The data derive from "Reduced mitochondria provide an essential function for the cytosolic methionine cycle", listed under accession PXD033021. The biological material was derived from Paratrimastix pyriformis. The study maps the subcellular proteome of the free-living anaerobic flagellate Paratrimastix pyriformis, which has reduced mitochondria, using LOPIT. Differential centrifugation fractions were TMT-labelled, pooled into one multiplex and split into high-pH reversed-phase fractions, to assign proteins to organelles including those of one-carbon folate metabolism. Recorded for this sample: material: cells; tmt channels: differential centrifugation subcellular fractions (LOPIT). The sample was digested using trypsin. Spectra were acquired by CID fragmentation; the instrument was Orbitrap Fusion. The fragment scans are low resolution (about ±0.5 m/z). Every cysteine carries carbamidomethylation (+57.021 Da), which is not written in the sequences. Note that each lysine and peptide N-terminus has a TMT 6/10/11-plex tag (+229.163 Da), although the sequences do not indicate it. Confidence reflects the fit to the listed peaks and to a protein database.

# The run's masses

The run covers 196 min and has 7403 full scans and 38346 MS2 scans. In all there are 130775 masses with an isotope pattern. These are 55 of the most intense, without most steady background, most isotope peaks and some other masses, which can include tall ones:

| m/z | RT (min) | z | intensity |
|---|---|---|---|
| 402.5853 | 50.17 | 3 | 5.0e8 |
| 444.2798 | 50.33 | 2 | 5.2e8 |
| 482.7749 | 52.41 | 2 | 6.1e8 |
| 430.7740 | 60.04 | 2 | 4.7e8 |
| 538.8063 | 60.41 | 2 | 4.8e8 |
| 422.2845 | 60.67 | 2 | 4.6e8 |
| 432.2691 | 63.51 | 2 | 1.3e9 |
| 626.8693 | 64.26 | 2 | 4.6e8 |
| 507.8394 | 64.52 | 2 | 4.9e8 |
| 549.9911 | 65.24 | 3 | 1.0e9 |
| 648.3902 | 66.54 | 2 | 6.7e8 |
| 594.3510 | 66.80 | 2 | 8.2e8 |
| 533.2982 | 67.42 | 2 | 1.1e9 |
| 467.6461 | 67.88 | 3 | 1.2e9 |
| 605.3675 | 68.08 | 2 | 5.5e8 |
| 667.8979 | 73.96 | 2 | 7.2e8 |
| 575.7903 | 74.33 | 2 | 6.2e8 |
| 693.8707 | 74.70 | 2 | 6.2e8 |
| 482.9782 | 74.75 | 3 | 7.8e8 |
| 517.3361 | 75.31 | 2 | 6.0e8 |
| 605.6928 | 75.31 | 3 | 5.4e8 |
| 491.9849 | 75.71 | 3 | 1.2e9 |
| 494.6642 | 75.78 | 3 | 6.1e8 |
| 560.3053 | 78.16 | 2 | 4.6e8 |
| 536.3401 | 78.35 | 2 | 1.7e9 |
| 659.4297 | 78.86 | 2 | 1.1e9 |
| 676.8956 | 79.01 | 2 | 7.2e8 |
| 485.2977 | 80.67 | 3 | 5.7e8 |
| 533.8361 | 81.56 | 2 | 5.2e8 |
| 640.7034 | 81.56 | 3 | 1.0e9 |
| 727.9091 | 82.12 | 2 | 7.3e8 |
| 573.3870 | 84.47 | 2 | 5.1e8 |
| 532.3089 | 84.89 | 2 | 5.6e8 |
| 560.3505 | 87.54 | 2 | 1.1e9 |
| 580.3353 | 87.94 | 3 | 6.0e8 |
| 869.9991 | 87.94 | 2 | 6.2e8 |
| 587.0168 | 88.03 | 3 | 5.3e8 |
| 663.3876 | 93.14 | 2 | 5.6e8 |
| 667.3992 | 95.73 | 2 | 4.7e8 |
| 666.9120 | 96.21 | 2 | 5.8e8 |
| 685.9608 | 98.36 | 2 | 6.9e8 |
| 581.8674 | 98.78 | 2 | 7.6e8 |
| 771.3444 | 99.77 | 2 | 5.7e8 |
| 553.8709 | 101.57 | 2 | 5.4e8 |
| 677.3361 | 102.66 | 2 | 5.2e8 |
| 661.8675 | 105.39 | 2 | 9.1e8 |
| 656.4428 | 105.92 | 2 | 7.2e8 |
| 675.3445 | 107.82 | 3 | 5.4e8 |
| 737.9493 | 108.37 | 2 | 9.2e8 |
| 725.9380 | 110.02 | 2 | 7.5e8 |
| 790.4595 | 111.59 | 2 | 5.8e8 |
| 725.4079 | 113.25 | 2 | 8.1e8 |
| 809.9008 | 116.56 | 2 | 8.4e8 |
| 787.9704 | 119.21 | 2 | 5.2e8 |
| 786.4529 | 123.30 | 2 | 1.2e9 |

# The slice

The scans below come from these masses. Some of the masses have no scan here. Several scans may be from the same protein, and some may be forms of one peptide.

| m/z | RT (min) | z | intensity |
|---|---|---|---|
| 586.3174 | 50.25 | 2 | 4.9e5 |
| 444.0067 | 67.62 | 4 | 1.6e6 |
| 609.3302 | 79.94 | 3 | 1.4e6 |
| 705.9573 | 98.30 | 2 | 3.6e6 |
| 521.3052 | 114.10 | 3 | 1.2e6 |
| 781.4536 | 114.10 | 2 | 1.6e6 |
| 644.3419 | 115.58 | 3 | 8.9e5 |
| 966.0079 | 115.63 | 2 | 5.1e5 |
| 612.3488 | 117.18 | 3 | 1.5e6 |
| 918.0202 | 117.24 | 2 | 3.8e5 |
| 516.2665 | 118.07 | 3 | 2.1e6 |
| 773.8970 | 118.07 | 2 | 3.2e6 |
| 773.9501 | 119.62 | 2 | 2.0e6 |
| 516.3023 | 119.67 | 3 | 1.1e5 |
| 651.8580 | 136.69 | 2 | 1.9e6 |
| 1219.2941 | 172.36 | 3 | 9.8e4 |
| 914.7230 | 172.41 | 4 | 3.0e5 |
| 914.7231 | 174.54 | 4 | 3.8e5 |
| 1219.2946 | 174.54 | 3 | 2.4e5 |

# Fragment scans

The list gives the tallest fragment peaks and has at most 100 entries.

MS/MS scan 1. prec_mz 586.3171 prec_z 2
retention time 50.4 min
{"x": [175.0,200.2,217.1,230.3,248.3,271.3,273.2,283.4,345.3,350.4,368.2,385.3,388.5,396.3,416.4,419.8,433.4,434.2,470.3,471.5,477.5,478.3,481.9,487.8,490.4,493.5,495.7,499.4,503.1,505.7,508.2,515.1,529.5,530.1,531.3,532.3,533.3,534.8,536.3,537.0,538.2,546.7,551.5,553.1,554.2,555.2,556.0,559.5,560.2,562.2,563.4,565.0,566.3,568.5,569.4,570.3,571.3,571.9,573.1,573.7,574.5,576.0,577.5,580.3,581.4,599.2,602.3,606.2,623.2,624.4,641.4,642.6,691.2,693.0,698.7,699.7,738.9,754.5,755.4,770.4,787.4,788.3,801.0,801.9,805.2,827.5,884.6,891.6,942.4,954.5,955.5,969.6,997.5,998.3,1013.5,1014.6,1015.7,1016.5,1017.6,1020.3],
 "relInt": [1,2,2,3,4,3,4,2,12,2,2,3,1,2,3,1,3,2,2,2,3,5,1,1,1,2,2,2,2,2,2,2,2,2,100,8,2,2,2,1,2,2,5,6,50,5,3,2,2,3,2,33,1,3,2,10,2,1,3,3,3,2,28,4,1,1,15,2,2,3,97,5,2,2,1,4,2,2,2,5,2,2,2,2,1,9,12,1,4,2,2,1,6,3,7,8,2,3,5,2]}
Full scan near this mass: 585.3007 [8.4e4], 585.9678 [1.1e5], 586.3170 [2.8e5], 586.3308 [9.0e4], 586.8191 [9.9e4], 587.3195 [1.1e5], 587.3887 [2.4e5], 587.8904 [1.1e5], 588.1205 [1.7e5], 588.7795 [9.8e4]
Best match: DADAPANIR (almost certain)
From: Ankyrin 2 (PAPYR_7006, A0ABQ8UE36)
Ions assigned:
- 271.3: y2-NH3
- 345.3: b1
- 385.3: y3-NH3
- 416.4: b2
- 531.3: b3
- 532.3: b3 isotope
- 570.3: y5
- 571.3: y5 isotope
- 577.5: prec-H2O^2
- 602.3: b4
- 624.4: y6-NH3
- 641.4: y6
- 642.6: y6 isotope
- 770.4: b6
- 827.5: y8
- 884.6: b7
- 997.5: b8

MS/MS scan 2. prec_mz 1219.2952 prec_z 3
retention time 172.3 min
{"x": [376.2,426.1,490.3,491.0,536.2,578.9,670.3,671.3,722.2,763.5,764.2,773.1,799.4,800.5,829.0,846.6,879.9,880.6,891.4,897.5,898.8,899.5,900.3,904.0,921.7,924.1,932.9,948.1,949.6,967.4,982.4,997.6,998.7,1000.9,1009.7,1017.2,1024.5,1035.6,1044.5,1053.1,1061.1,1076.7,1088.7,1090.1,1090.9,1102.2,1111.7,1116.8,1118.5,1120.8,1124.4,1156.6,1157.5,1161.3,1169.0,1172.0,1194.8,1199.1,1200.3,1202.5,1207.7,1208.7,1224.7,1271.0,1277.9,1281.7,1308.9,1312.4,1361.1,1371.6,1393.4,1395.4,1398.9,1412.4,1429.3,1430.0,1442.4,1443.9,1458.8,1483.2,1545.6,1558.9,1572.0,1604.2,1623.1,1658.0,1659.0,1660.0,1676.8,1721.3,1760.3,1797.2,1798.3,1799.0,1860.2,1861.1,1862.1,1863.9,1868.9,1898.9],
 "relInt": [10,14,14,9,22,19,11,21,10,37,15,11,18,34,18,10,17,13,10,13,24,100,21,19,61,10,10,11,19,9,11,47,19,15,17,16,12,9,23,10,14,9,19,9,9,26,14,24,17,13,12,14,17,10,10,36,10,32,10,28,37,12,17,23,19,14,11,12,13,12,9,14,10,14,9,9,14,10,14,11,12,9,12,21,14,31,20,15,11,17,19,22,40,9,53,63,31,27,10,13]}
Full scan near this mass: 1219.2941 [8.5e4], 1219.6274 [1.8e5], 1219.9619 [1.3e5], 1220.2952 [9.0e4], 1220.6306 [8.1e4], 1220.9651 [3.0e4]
Best match: PVLMEPIFLCDITTPQEAM(+15.99)GGIYACLNK (almost certain)
From: Elongation factor 2 (PAPYR_8680, A0ABQ8UCI6)
Ions assigned:
- 490.3: y2
- 763.5: y4
- 921.7: b14-H2O^2
- 949.6: y15^2
- 997.6: y6
- 998.7: y6 isotope
- 1009.7: b7
- 1207.7: b19-H2O^2 or y9-NH3
- 1224.7: y9
- 1429.3: y23^2
- 1658.0: b12
- 1659.0: b12 isotope
- 1860.2: b14
- 1861.1: b14 isotope

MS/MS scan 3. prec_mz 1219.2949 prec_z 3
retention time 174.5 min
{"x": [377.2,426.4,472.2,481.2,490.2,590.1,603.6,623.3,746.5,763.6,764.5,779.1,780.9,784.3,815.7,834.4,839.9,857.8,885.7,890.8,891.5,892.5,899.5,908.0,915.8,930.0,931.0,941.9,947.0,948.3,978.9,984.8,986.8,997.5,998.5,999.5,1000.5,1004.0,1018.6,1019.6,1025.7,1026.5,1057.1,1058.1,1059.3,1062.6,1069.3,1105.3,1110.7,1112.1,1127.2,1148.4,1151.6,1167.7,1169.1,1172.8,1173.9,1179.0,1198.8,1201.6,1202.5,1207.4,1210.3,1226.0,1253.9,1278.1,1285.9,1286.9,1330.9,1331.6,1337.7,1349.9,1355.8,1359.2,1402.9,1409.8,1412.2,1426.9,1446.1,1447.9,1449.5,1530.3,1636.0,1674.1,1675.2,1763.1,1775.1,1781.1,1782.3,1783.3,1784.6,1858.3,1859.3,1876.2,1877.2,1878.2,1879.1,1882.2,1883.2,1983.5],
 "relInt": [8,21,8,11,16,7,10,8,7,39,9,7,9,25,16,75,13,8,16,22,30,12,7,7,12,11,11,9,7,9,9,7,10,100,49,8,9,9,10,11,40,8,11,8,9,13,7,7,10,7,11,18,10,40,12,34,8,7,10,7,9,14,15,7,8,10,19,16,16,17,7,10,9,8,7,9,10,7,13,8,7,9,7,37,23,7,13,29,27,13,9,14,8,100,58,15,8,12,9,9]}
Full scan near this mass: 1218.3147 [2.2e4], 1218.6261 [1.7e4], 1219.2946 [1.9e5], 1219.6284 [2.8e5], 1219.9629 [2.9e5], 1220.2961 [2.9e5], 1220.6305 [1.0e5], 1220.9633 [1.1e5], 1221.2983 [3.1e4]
Best match: PVLM(+15.99)EPIFLCDITTPQEAMGGIYACLNK (almost certain)
From: Elongation factor 2 (PAPYR_8680, A0ABQ8UCI6)
Ions assigned:
- 426.4: b2
- 603.6: y3
- 746.5: y4-NH3
- 763.6: y4
- 764.5: y4 isotope
- 815.7: b5
- 834.4: y5
- 941.9: y15^2
- 997.5: y6
- 998.5: y6 isotope
- 1025.7: b7
- 1110.7: y7
- 1151.6: b18^2
- 1167.7: y8
- 1172.8: b8
- 1173.9: b8 isotope
- 1285.9: b9
- 1286.9: b9 isotope
- 1337.7: y10-H2O
- 1355.8: y10
- 1402.9: b23-H2O^2
- 1409.8: y11-NH3
- 1412.2: b23^2 or y23-H2O^2
- 1426.9: y11
- 1446.1: b10
- 1674.1: b12
- 1675.2: b12 isotope
- 1763.1: y14-H2O
- 1775.1: b13
- 1781.1: y14
- 1876.2: b14
- 1877.2: b14 isotope
- 1882.2: y15
- 1883.2: y15 isotope

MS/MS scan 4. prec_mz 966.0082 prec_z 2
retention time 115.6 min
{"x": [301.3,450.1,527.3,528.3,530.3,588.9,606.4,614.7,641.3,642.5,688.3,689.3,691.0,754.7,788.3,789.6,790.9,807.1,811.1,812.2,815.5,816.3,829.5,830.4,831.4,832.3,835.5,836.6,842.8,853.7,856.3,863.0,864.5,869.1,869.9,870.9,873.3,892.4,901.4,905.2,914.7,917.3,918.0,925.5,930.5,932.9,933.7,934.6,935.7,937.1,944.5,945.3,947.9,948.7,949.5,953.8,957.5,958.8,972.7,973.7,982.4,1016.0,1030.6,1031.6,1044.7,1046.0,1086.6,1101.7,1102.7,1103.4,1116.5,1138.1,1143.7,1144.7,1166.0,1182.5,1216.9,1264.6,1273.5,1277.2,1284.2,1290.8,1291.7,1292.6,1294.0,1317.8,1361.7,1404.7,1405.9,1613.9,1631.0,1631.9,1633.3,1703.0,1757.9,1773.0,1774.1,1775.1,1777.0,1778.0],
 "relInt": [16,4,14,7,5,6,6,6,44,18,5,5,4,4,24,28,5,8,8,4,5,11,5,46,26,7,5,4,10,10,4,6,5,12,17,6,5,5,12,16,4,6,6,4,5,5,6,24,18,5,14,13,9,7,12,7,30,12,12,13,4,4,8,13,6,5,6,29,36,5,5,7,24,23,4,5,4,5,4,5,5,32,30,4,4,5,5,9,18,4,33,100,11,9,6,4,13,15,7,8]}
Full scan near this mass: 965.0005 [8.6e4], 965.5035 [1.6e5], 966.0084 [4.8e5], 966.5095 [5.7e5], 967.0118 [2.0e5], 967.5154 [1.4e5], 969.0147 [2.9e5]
Best match: APESTDEALFPALGGAR (almost certain)
From: Zinc finger protein (PAPYR_4859, A0ABQ8UP74)
Ions assigned:
- 301.3: b1
- 527.3: b3
- 641.3: y7
- 642.5: y7 isotope
- 788.3: y8
- 816.3: y16^2
- 830.4: b6
- 831.4: b6 isotope
- 901.4: y9
- 972.7: y10
- 1030.6: b8
- 1101.7: y11
- 1143.7: b9
- 1216.9: y12
- 1290.8: b10
- 1291.7: b10 isotope
- 1317.8: y13
- 1404.7: y14
- 1613.9: y16-NH3
- 1631.0: y16

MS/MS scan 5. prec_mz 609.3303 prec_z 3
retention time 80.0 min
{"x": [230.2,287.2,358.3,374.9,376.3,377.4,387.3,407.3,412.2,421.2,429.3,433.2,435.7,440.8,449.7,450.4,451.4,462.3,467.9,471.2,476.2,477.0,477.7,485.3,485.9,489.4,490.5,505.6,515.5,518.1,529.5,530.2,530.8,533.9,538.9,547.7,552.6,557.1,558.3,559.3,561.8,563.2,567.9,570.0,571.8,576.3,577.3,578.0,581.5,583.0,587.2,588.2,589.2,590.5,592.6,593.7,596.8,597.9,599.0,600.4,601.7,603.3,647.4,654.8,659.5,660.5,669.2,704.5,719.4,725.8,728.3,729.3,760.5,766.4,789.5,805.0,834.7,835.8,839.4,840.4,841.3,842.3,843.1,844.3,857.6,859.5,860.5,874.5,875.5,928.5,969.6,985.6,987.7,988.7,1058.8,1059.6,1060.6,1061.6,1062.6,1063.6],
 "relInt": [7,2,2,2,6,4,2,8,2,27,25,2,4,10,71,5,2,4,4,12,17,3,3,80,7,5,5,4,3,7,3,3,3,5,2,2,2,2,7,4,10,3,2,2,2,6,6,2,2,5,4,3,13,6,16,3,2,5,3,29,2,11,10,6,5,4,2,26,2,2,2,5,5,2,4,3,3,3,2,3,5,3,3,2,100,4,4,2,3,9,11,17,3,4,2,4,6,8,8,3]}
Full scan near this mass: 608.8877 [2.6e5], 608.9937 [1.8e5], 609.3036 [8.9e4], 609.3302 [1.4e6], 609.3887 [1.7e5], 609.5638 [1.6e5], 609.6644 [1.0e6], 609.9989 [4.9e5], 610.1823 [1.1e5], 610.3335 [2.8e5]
Best match: FLVDHGAPIEQTNR (almost certain)
From: Ankyrin 2 (PAPYR_7006, A0ABQ8UE36)
Ions assigned:
- 421.2: b5^2 or y7-NH3^2
- 429.3: y7^2
- 449.7: b6^2
- 462.3: a2
- 485.3: b7^2
- 561.8: y10^2
- 603.3: prec-H2O^3
- 647.4: y5
- 704.5: b4
- 760.5: y6
- 857.6: y7
- 928.5: y8
- 969.6: b7
- 985.6: y9

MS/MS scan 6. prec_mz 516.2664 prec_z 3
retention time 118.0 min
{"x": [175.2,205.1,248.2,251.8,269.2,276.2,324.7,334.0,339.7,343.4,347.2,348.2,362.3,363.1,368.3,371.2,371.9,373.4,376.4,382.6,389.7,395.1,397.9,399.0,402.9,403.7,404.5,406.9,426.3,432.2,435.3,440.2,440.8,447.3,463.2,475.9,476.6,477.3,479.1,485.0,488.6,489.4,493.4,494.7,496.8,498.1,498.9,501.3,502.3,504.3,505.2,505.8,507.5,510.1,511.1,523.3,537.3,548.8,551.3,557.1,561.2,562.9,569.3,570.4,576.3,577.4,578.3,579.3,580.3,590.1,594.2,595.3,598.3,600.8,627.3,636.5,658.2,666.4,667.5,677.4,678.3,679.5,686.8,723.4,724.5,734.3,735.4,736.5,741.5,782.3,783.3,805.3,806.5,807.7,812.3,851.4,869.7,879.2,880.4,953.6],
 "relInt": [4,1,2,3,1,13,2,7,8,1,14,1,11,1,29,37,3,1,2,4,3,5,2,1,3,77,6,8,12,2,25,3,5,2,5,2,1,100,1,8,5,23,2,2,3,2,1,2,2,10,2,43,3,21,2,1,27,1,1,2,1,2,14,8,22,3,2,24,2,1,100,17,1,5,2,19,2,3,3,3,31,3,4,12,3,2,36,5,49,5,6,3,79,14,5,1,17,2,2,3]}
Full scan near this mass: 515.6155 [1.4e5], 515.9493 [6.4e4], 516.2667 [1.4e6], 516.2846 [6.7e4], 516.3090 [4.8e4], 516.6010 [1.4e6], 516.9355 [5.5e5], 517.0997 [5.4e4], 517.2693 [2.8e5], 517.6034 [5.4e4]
Best match: DSFVGAFGW(+3.99)ATR (highly likely)
From: Elongation factor 2 (PAPYR_8680, A0ABQ8UCI6)
Ions assigned:
- 175.2: y1
- 276.2: y2
- 347.2: y3
- 362.3: y6-H2O^2
- 368.3: b5^2
- 371.2: y6^2
- 403.7: b6^2
- 406.9: y7^2
- 426.3: y8-H2O^2
- 435.3: y8^2
- 477.3: b7^2
- 485.0: y9^2
- 505.8: b8^2
- 537.3: y4
- 576.3: y5-H2O
- 579.3: b3
- 580.3: b3 isotope
- 594.2: y5
- 595.3: y5 isotope
- 636.5: b10^2
- 678.3: b4
- 723.4: y6-H2O
- 724.5: y6-H2O isotope
- 735.4: b5
- 736.5: b5 isotope
- 741.5: y6
- 806.5: b6
- 807.7: b6 isotope
- 953.6: b7

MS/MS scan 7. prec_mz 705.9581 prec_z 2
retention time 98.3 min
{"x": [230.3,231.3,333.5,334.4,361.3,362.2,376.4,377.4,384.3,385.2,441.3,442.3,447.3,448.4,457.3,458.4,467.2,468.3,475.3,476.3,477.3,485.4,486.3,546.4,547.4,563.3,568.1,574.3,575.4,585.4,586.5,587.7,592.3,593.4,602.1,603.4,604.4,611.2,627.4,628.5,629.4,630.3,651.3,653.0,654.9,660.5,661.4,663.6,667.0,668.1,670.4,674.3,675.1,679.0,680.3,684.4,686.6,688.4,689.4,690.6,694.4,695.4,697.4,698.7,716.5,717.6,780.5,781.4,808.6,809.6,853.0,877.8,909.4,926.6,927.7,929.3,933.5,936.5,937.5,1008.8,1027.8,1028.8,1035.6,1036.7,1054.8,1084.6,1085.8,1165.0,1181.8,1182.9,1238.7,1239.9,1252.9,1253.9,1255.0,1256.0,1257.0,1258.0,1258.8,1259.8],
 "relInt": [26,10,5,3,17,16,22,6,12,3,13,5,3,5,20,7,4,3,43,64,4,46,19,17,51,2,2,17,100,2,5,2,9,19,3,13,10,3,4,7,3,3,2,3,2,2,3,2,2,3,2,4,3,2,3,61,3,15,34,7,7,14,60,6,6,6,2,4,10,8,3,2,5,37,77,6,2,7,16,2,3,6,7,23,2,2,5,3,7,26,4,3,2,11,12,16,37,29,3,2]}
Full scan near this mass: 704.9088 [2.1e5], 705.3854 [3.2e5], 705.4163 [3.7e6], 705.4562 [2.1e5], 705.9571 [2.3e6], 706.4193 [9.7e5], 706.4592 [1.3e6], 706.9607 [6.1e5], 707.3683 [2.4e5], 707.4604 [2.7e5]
Best match: PGTPLLQVK (almost certain)
From: Elongation factor 2 (PAPYR_8680, A0ABQ8UCI6)
Ions assigned:
- 376.4: y1
- 377.4: y1 isotope
- 384.3: b2
- 385.2: b2 isotope
- 457.3: a3 or y2-H2O
- 467.2: b3-H2O
- 475.3: y2
- 485.4: b3
- 486.3: b3 isotope
- 585.4: y3-H2O
- 586.5: y3-NH3
- 587.7: y3-NH3 isotope
- 603.4: y3
- 695.4: b5
- 697.4: prec-H2O^2
- 716.5: y4
- 808.6: b6
- 926.6: y6
- 936.5: b7
- 1027.8: y7
- 1035.6: b8
- 1084.6: y8

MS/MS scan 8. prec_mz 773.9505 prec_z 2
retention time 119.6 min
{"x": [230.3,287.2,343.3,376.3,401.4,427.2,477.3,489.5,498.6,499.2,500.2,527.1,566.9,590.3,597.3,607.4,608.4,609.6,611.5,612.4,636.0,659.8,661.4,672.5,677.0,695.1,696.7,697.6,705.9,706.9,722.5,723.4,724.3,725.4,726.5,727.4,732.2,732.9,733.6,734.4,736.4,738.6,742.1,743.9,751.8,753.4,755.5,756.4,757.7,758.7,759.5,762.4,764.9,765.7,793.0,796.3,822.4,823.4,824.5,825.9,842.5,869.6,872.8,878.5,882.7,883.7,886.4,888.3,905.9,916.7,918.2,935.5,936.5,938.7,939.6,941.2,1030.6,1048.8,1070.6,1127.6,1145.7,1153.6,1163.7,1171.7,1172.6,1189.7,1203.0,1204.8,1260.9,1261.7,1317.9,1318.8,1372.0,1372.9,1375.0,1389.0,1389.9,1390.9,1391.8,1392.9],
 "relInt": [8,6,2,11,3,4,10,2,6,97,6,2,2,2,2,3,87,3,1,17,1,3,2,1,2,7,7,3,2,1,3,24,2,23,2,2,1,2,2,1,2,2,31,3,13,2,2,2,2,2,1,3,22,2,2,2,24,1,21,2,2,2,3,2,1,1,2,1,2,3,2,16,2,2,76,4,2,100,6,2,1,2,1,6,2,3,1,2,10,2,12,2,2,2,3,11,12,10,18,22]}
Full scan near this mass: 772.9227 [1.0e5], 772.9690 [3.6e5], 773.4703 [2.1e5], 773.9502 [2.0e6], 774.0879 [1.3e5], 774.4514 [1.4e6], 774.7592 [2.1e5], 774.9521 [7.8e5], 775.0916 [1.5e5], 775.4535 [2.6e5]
Best match: GPN(+0.98)LLVDMTK (almost certain)
From: Elongation factor 2 (PAPYR_8680, A0ABQ8UCI6)
Ions assigned:
- 287.2: b1
- 376.3: y1
- 477.3: y2
- 499.2: b3
- 500.2: b3 isotope
- 590.3: y3-H2O
- 608.4: y3
- 609.6: y3 isotope
- 612.4: b4
- 723.4: y4
- 724.3: y4 isotope
- 725.4: b5
- 726.5: b5 isotope
- 764.9: prec-H2O^2
- 822.4: y5
- 823.4: y5 isotope
- 824.5: b6
- 935.5: y6
- 936.5: y6 isotope
- 939.6: b7
- 1048.8: y7
- 1070.6: b8
- 1153.6: b9-H2O
- 1171.7: b9
- 1172.6: b9 isotope
- 1260.9: y9
- 1261.7: y9 isotope

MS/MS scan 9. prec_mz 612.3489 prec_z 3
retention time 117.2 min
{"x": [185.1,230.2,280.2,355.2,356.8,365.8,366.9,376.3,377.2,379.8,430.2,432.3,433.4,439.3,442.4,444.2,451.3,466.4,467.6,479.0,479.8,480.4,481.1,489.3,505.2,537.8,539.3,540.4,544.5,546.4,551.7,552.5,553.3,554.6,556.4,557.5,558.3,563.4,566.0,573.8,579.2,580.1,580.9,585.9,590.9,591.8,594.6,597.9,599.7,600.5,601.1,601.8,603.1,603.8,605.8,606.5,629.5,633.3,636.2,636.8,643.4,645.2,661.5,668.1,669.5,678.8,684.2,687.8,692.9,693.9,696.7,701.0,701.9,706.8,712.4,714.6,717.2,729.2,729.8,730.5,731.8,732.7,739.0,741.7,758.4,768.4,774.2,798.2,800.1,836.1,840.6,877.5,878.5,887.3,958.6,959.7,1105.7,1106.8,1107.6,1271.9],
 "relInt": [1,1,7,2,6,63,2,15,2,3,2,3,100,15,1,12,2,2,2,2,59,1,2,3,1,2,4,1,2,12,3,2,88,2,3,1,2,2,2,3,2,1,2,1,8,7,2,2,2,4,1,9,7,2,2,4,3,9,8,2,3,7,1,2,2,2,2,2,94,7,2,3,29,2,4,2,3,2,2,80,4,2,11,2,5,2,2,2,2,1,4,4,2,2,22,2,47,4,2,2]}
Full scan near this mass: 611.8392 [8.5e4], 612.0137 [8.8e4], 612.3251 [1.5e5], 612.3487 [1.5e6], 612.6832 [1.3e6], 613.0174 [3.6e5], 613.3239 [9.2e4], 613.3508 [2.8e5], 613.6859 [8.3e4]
Best match: AGSLAEEAFPSLGK (almost certain)
From: Zinc finger protein (PAPYR_4859, A0ABQ8UP74)
Ions assigned:
- 365.8: y5^2
- 376.3: y1
- 377.2: y1 isotope
- 433.4: y2
- 439.3: y6^2
- 444.2: b7^2
- 479.8: b8^2
- 539.3: y8^2
- 546.4: y3
- 553.3: b9^2
- 558.3: b4
- 601.8: b10^2
- 629.5: b5
- 633.3: y4
- 636.2: b11-H2O^2
- 692.9: b12-H2O^2
- 701.9: b12^2
- 712.4: y5-H2O
- 730.5: y5
- 758.4: b6
- 877.5: y6
- 878.5: y6 isotope
- 958.6: b8
- 959.7: b8 isotope
- 1105.7: b9
- 1106.8: b9 isotope

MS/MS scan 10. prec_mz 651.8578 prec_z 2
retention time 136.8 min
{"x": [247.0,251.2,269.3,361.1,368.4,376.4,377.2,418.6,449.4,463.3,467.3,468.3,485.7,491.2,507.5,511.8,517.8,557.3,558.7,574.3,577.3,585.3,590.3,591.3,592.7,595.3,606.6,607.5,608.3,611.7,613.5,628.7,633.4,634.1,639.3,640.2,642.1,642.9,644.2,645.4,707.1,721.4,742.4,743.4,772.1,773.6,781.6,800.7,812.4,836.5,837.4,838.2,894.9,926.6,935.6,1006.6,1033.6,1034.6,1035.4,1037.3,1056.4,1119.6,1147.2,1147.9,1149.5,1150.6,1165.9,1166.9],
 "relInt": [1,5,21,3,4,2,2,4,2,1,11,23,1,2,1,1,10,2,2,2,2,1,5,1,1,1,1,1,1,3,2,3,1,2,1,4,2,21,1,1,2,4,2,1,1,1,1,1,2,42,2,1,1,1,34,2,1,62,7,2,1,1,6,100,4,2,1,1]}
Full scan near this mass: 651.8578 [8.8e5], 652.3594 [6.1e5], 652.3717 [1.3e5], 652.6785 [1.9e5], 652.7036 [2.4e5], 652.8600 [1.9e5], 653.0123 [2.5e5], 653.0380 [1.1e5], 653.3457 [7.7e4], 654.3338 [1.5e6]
Best match: FNVMDVVLH (almost certain)
From: Elongation factor 2 (PAPYR_8680, A0ABQ8UCI6)
Ions assigned:
- 251.2: y2-H2O
- 269.3: y2
- 368.4: y3
- 449.4: y4-H2O
- 467.3: y4
- 590.3: b3
- 591.3: b3 isotope
- 642.9: prec-H2O^2
- 721.4: b4
- 836.5: b5
- 837.4: b5 isotope
- 935.6: b6
- 1034.6: b7
- 1035.4: b7 isotope
- 1147.9: b8

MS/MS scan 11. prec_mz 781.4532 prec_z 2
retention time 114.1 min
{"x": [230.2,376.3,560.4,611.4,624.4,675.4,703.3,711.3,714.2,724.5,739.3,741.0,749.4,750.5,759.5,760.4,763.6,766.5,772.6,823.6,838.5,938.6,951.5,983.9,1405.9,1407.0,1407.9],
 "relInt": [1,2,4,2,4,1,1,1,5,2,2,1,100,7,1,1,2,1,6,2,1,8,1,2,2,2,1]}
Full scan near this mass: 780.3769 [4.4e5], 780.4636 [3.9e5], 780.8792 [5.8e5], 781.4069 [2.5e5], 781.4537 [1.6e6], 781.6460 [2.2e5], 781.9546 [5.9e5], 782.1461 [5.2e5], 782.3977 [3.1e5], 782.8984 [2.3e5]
Best match: GPNLLVDM(+15.99)TK (highly likely)
From: Elongation factor 2 (PAPYR_8680, A0ABQ8UCI6)
Ions assigned:
- 376.3: y1
- 611.4: b4
- 624.4: y3
- 724.5: b5
- 772.6: prec-H2O^2
- 823.6: b6
- 938.6: b7

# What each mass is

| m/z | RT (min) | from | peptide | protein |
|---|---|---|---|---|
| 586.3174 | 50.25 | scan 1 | DADAPANIR | Ankyrin 2 (A0ABQ8UE36) |
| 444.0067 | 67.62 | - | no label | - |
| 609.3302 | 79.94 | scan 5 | FLVDHGAPIEQTNR | Ankyrin 2 (A0ABQ8UE36) |
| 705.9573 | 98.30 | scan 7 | PGTPLLQVK | Elongation factor 2 (A0ABQ8UCI6) |
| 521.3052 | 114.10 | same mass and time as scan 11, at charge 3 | GPNLLVDM(+15.99)TK | Elongation factor 2 (A0ABQ8UCI6) |
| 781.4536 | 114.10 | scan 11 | GPNLLVDM(+15.99)TK | Elongation factor 2 (A0ABQ8UCI6) |
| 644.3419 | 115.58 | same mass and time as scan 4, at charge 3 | APESTDEALFPALGGAR | Zinc finger protein (A0ABQ8UP74) |
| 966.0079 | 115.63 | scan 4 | APESTDEALFPALGGAR | Zinc finger protein (A0ABQ8UP74) |
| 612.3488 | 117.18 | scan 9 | AGSLAEEAFPSLGK | Zinc finger protein (A0ABQ8UP74) |
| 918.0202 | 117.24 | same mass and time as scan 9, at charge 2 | AGSLAEEAFPSLGK | Zinc finger protein (A0ABQ8UP74) |
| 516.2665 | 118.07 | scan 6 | DSFVGAFGW(+3.99)ATR | Elongation factor 2 (A0ABQ8UCI6) |
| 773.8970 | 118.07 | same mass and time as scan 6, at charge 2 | DSFVGAFGW(+3.99)ATR | Elongation factor 2 (A0ABQ8UCI6) |
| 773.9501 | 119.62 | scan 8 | GPN(+0.98)LLVDMTK | Elongation factor 2 (A0ABQ8UCI6) |
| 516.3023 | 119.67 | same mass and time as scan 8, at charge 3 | GPN(+0.98)LLVDMTK | Elongation factor 2 (A0ABQ8UCI6) |
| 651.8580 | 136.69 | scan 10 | FNVMDVVLH | Elongation factor 2 (A0ABQ8UCI6) |
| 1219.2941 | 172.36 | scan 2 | PVLMEPIFLCDITTPQEAM(+15.99)GGIYACLNK | Elongation factor 2 (A0ABQ8UCI6) |
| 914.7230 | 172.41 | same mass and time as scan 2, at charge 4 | PVLMEPIFLCDITTPQEAM(+15.99)GGIYACLNK | Elongation factor 2 (A0ABQ8UCI6) |
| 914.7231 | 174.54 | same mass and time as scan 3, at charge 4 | PVLM(+15.99)EPIFLCDITTPQEAMGGIYACLNK | Elongation factor 2 (A0ABQ8UCI6) |
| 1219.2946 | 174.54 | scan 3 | PVLM(+15.99)EPIFLCDITTPQEAMGGIYACLNK | Elongation factor 2 (A0ABQ8UCI6) |

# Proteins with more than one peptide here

- Scans 1 and 5: 2 peptides of Ankyrin 2 (PAPYR_7006, A0ABQ8UE36). These scans cover residues 324-337 and 441-449 of its 1496 residues.
- Scans 2, 3, 6, 7, 8, 10 and 11: 5 peptides of Elongation factor 2 (PAPYR_8680, A0ABQ8UCI6). These scans cover residues 702-711, 721-732, 746-754, 782-809 and 821-829 of its 902 residues.
- Scans 4 and 9: 2 peptides of Zinc finger protein (PAPYR_4859, A0ABQ8UP74). These scans cover residues 685-698 and 1024-1040 of its 1050 residues.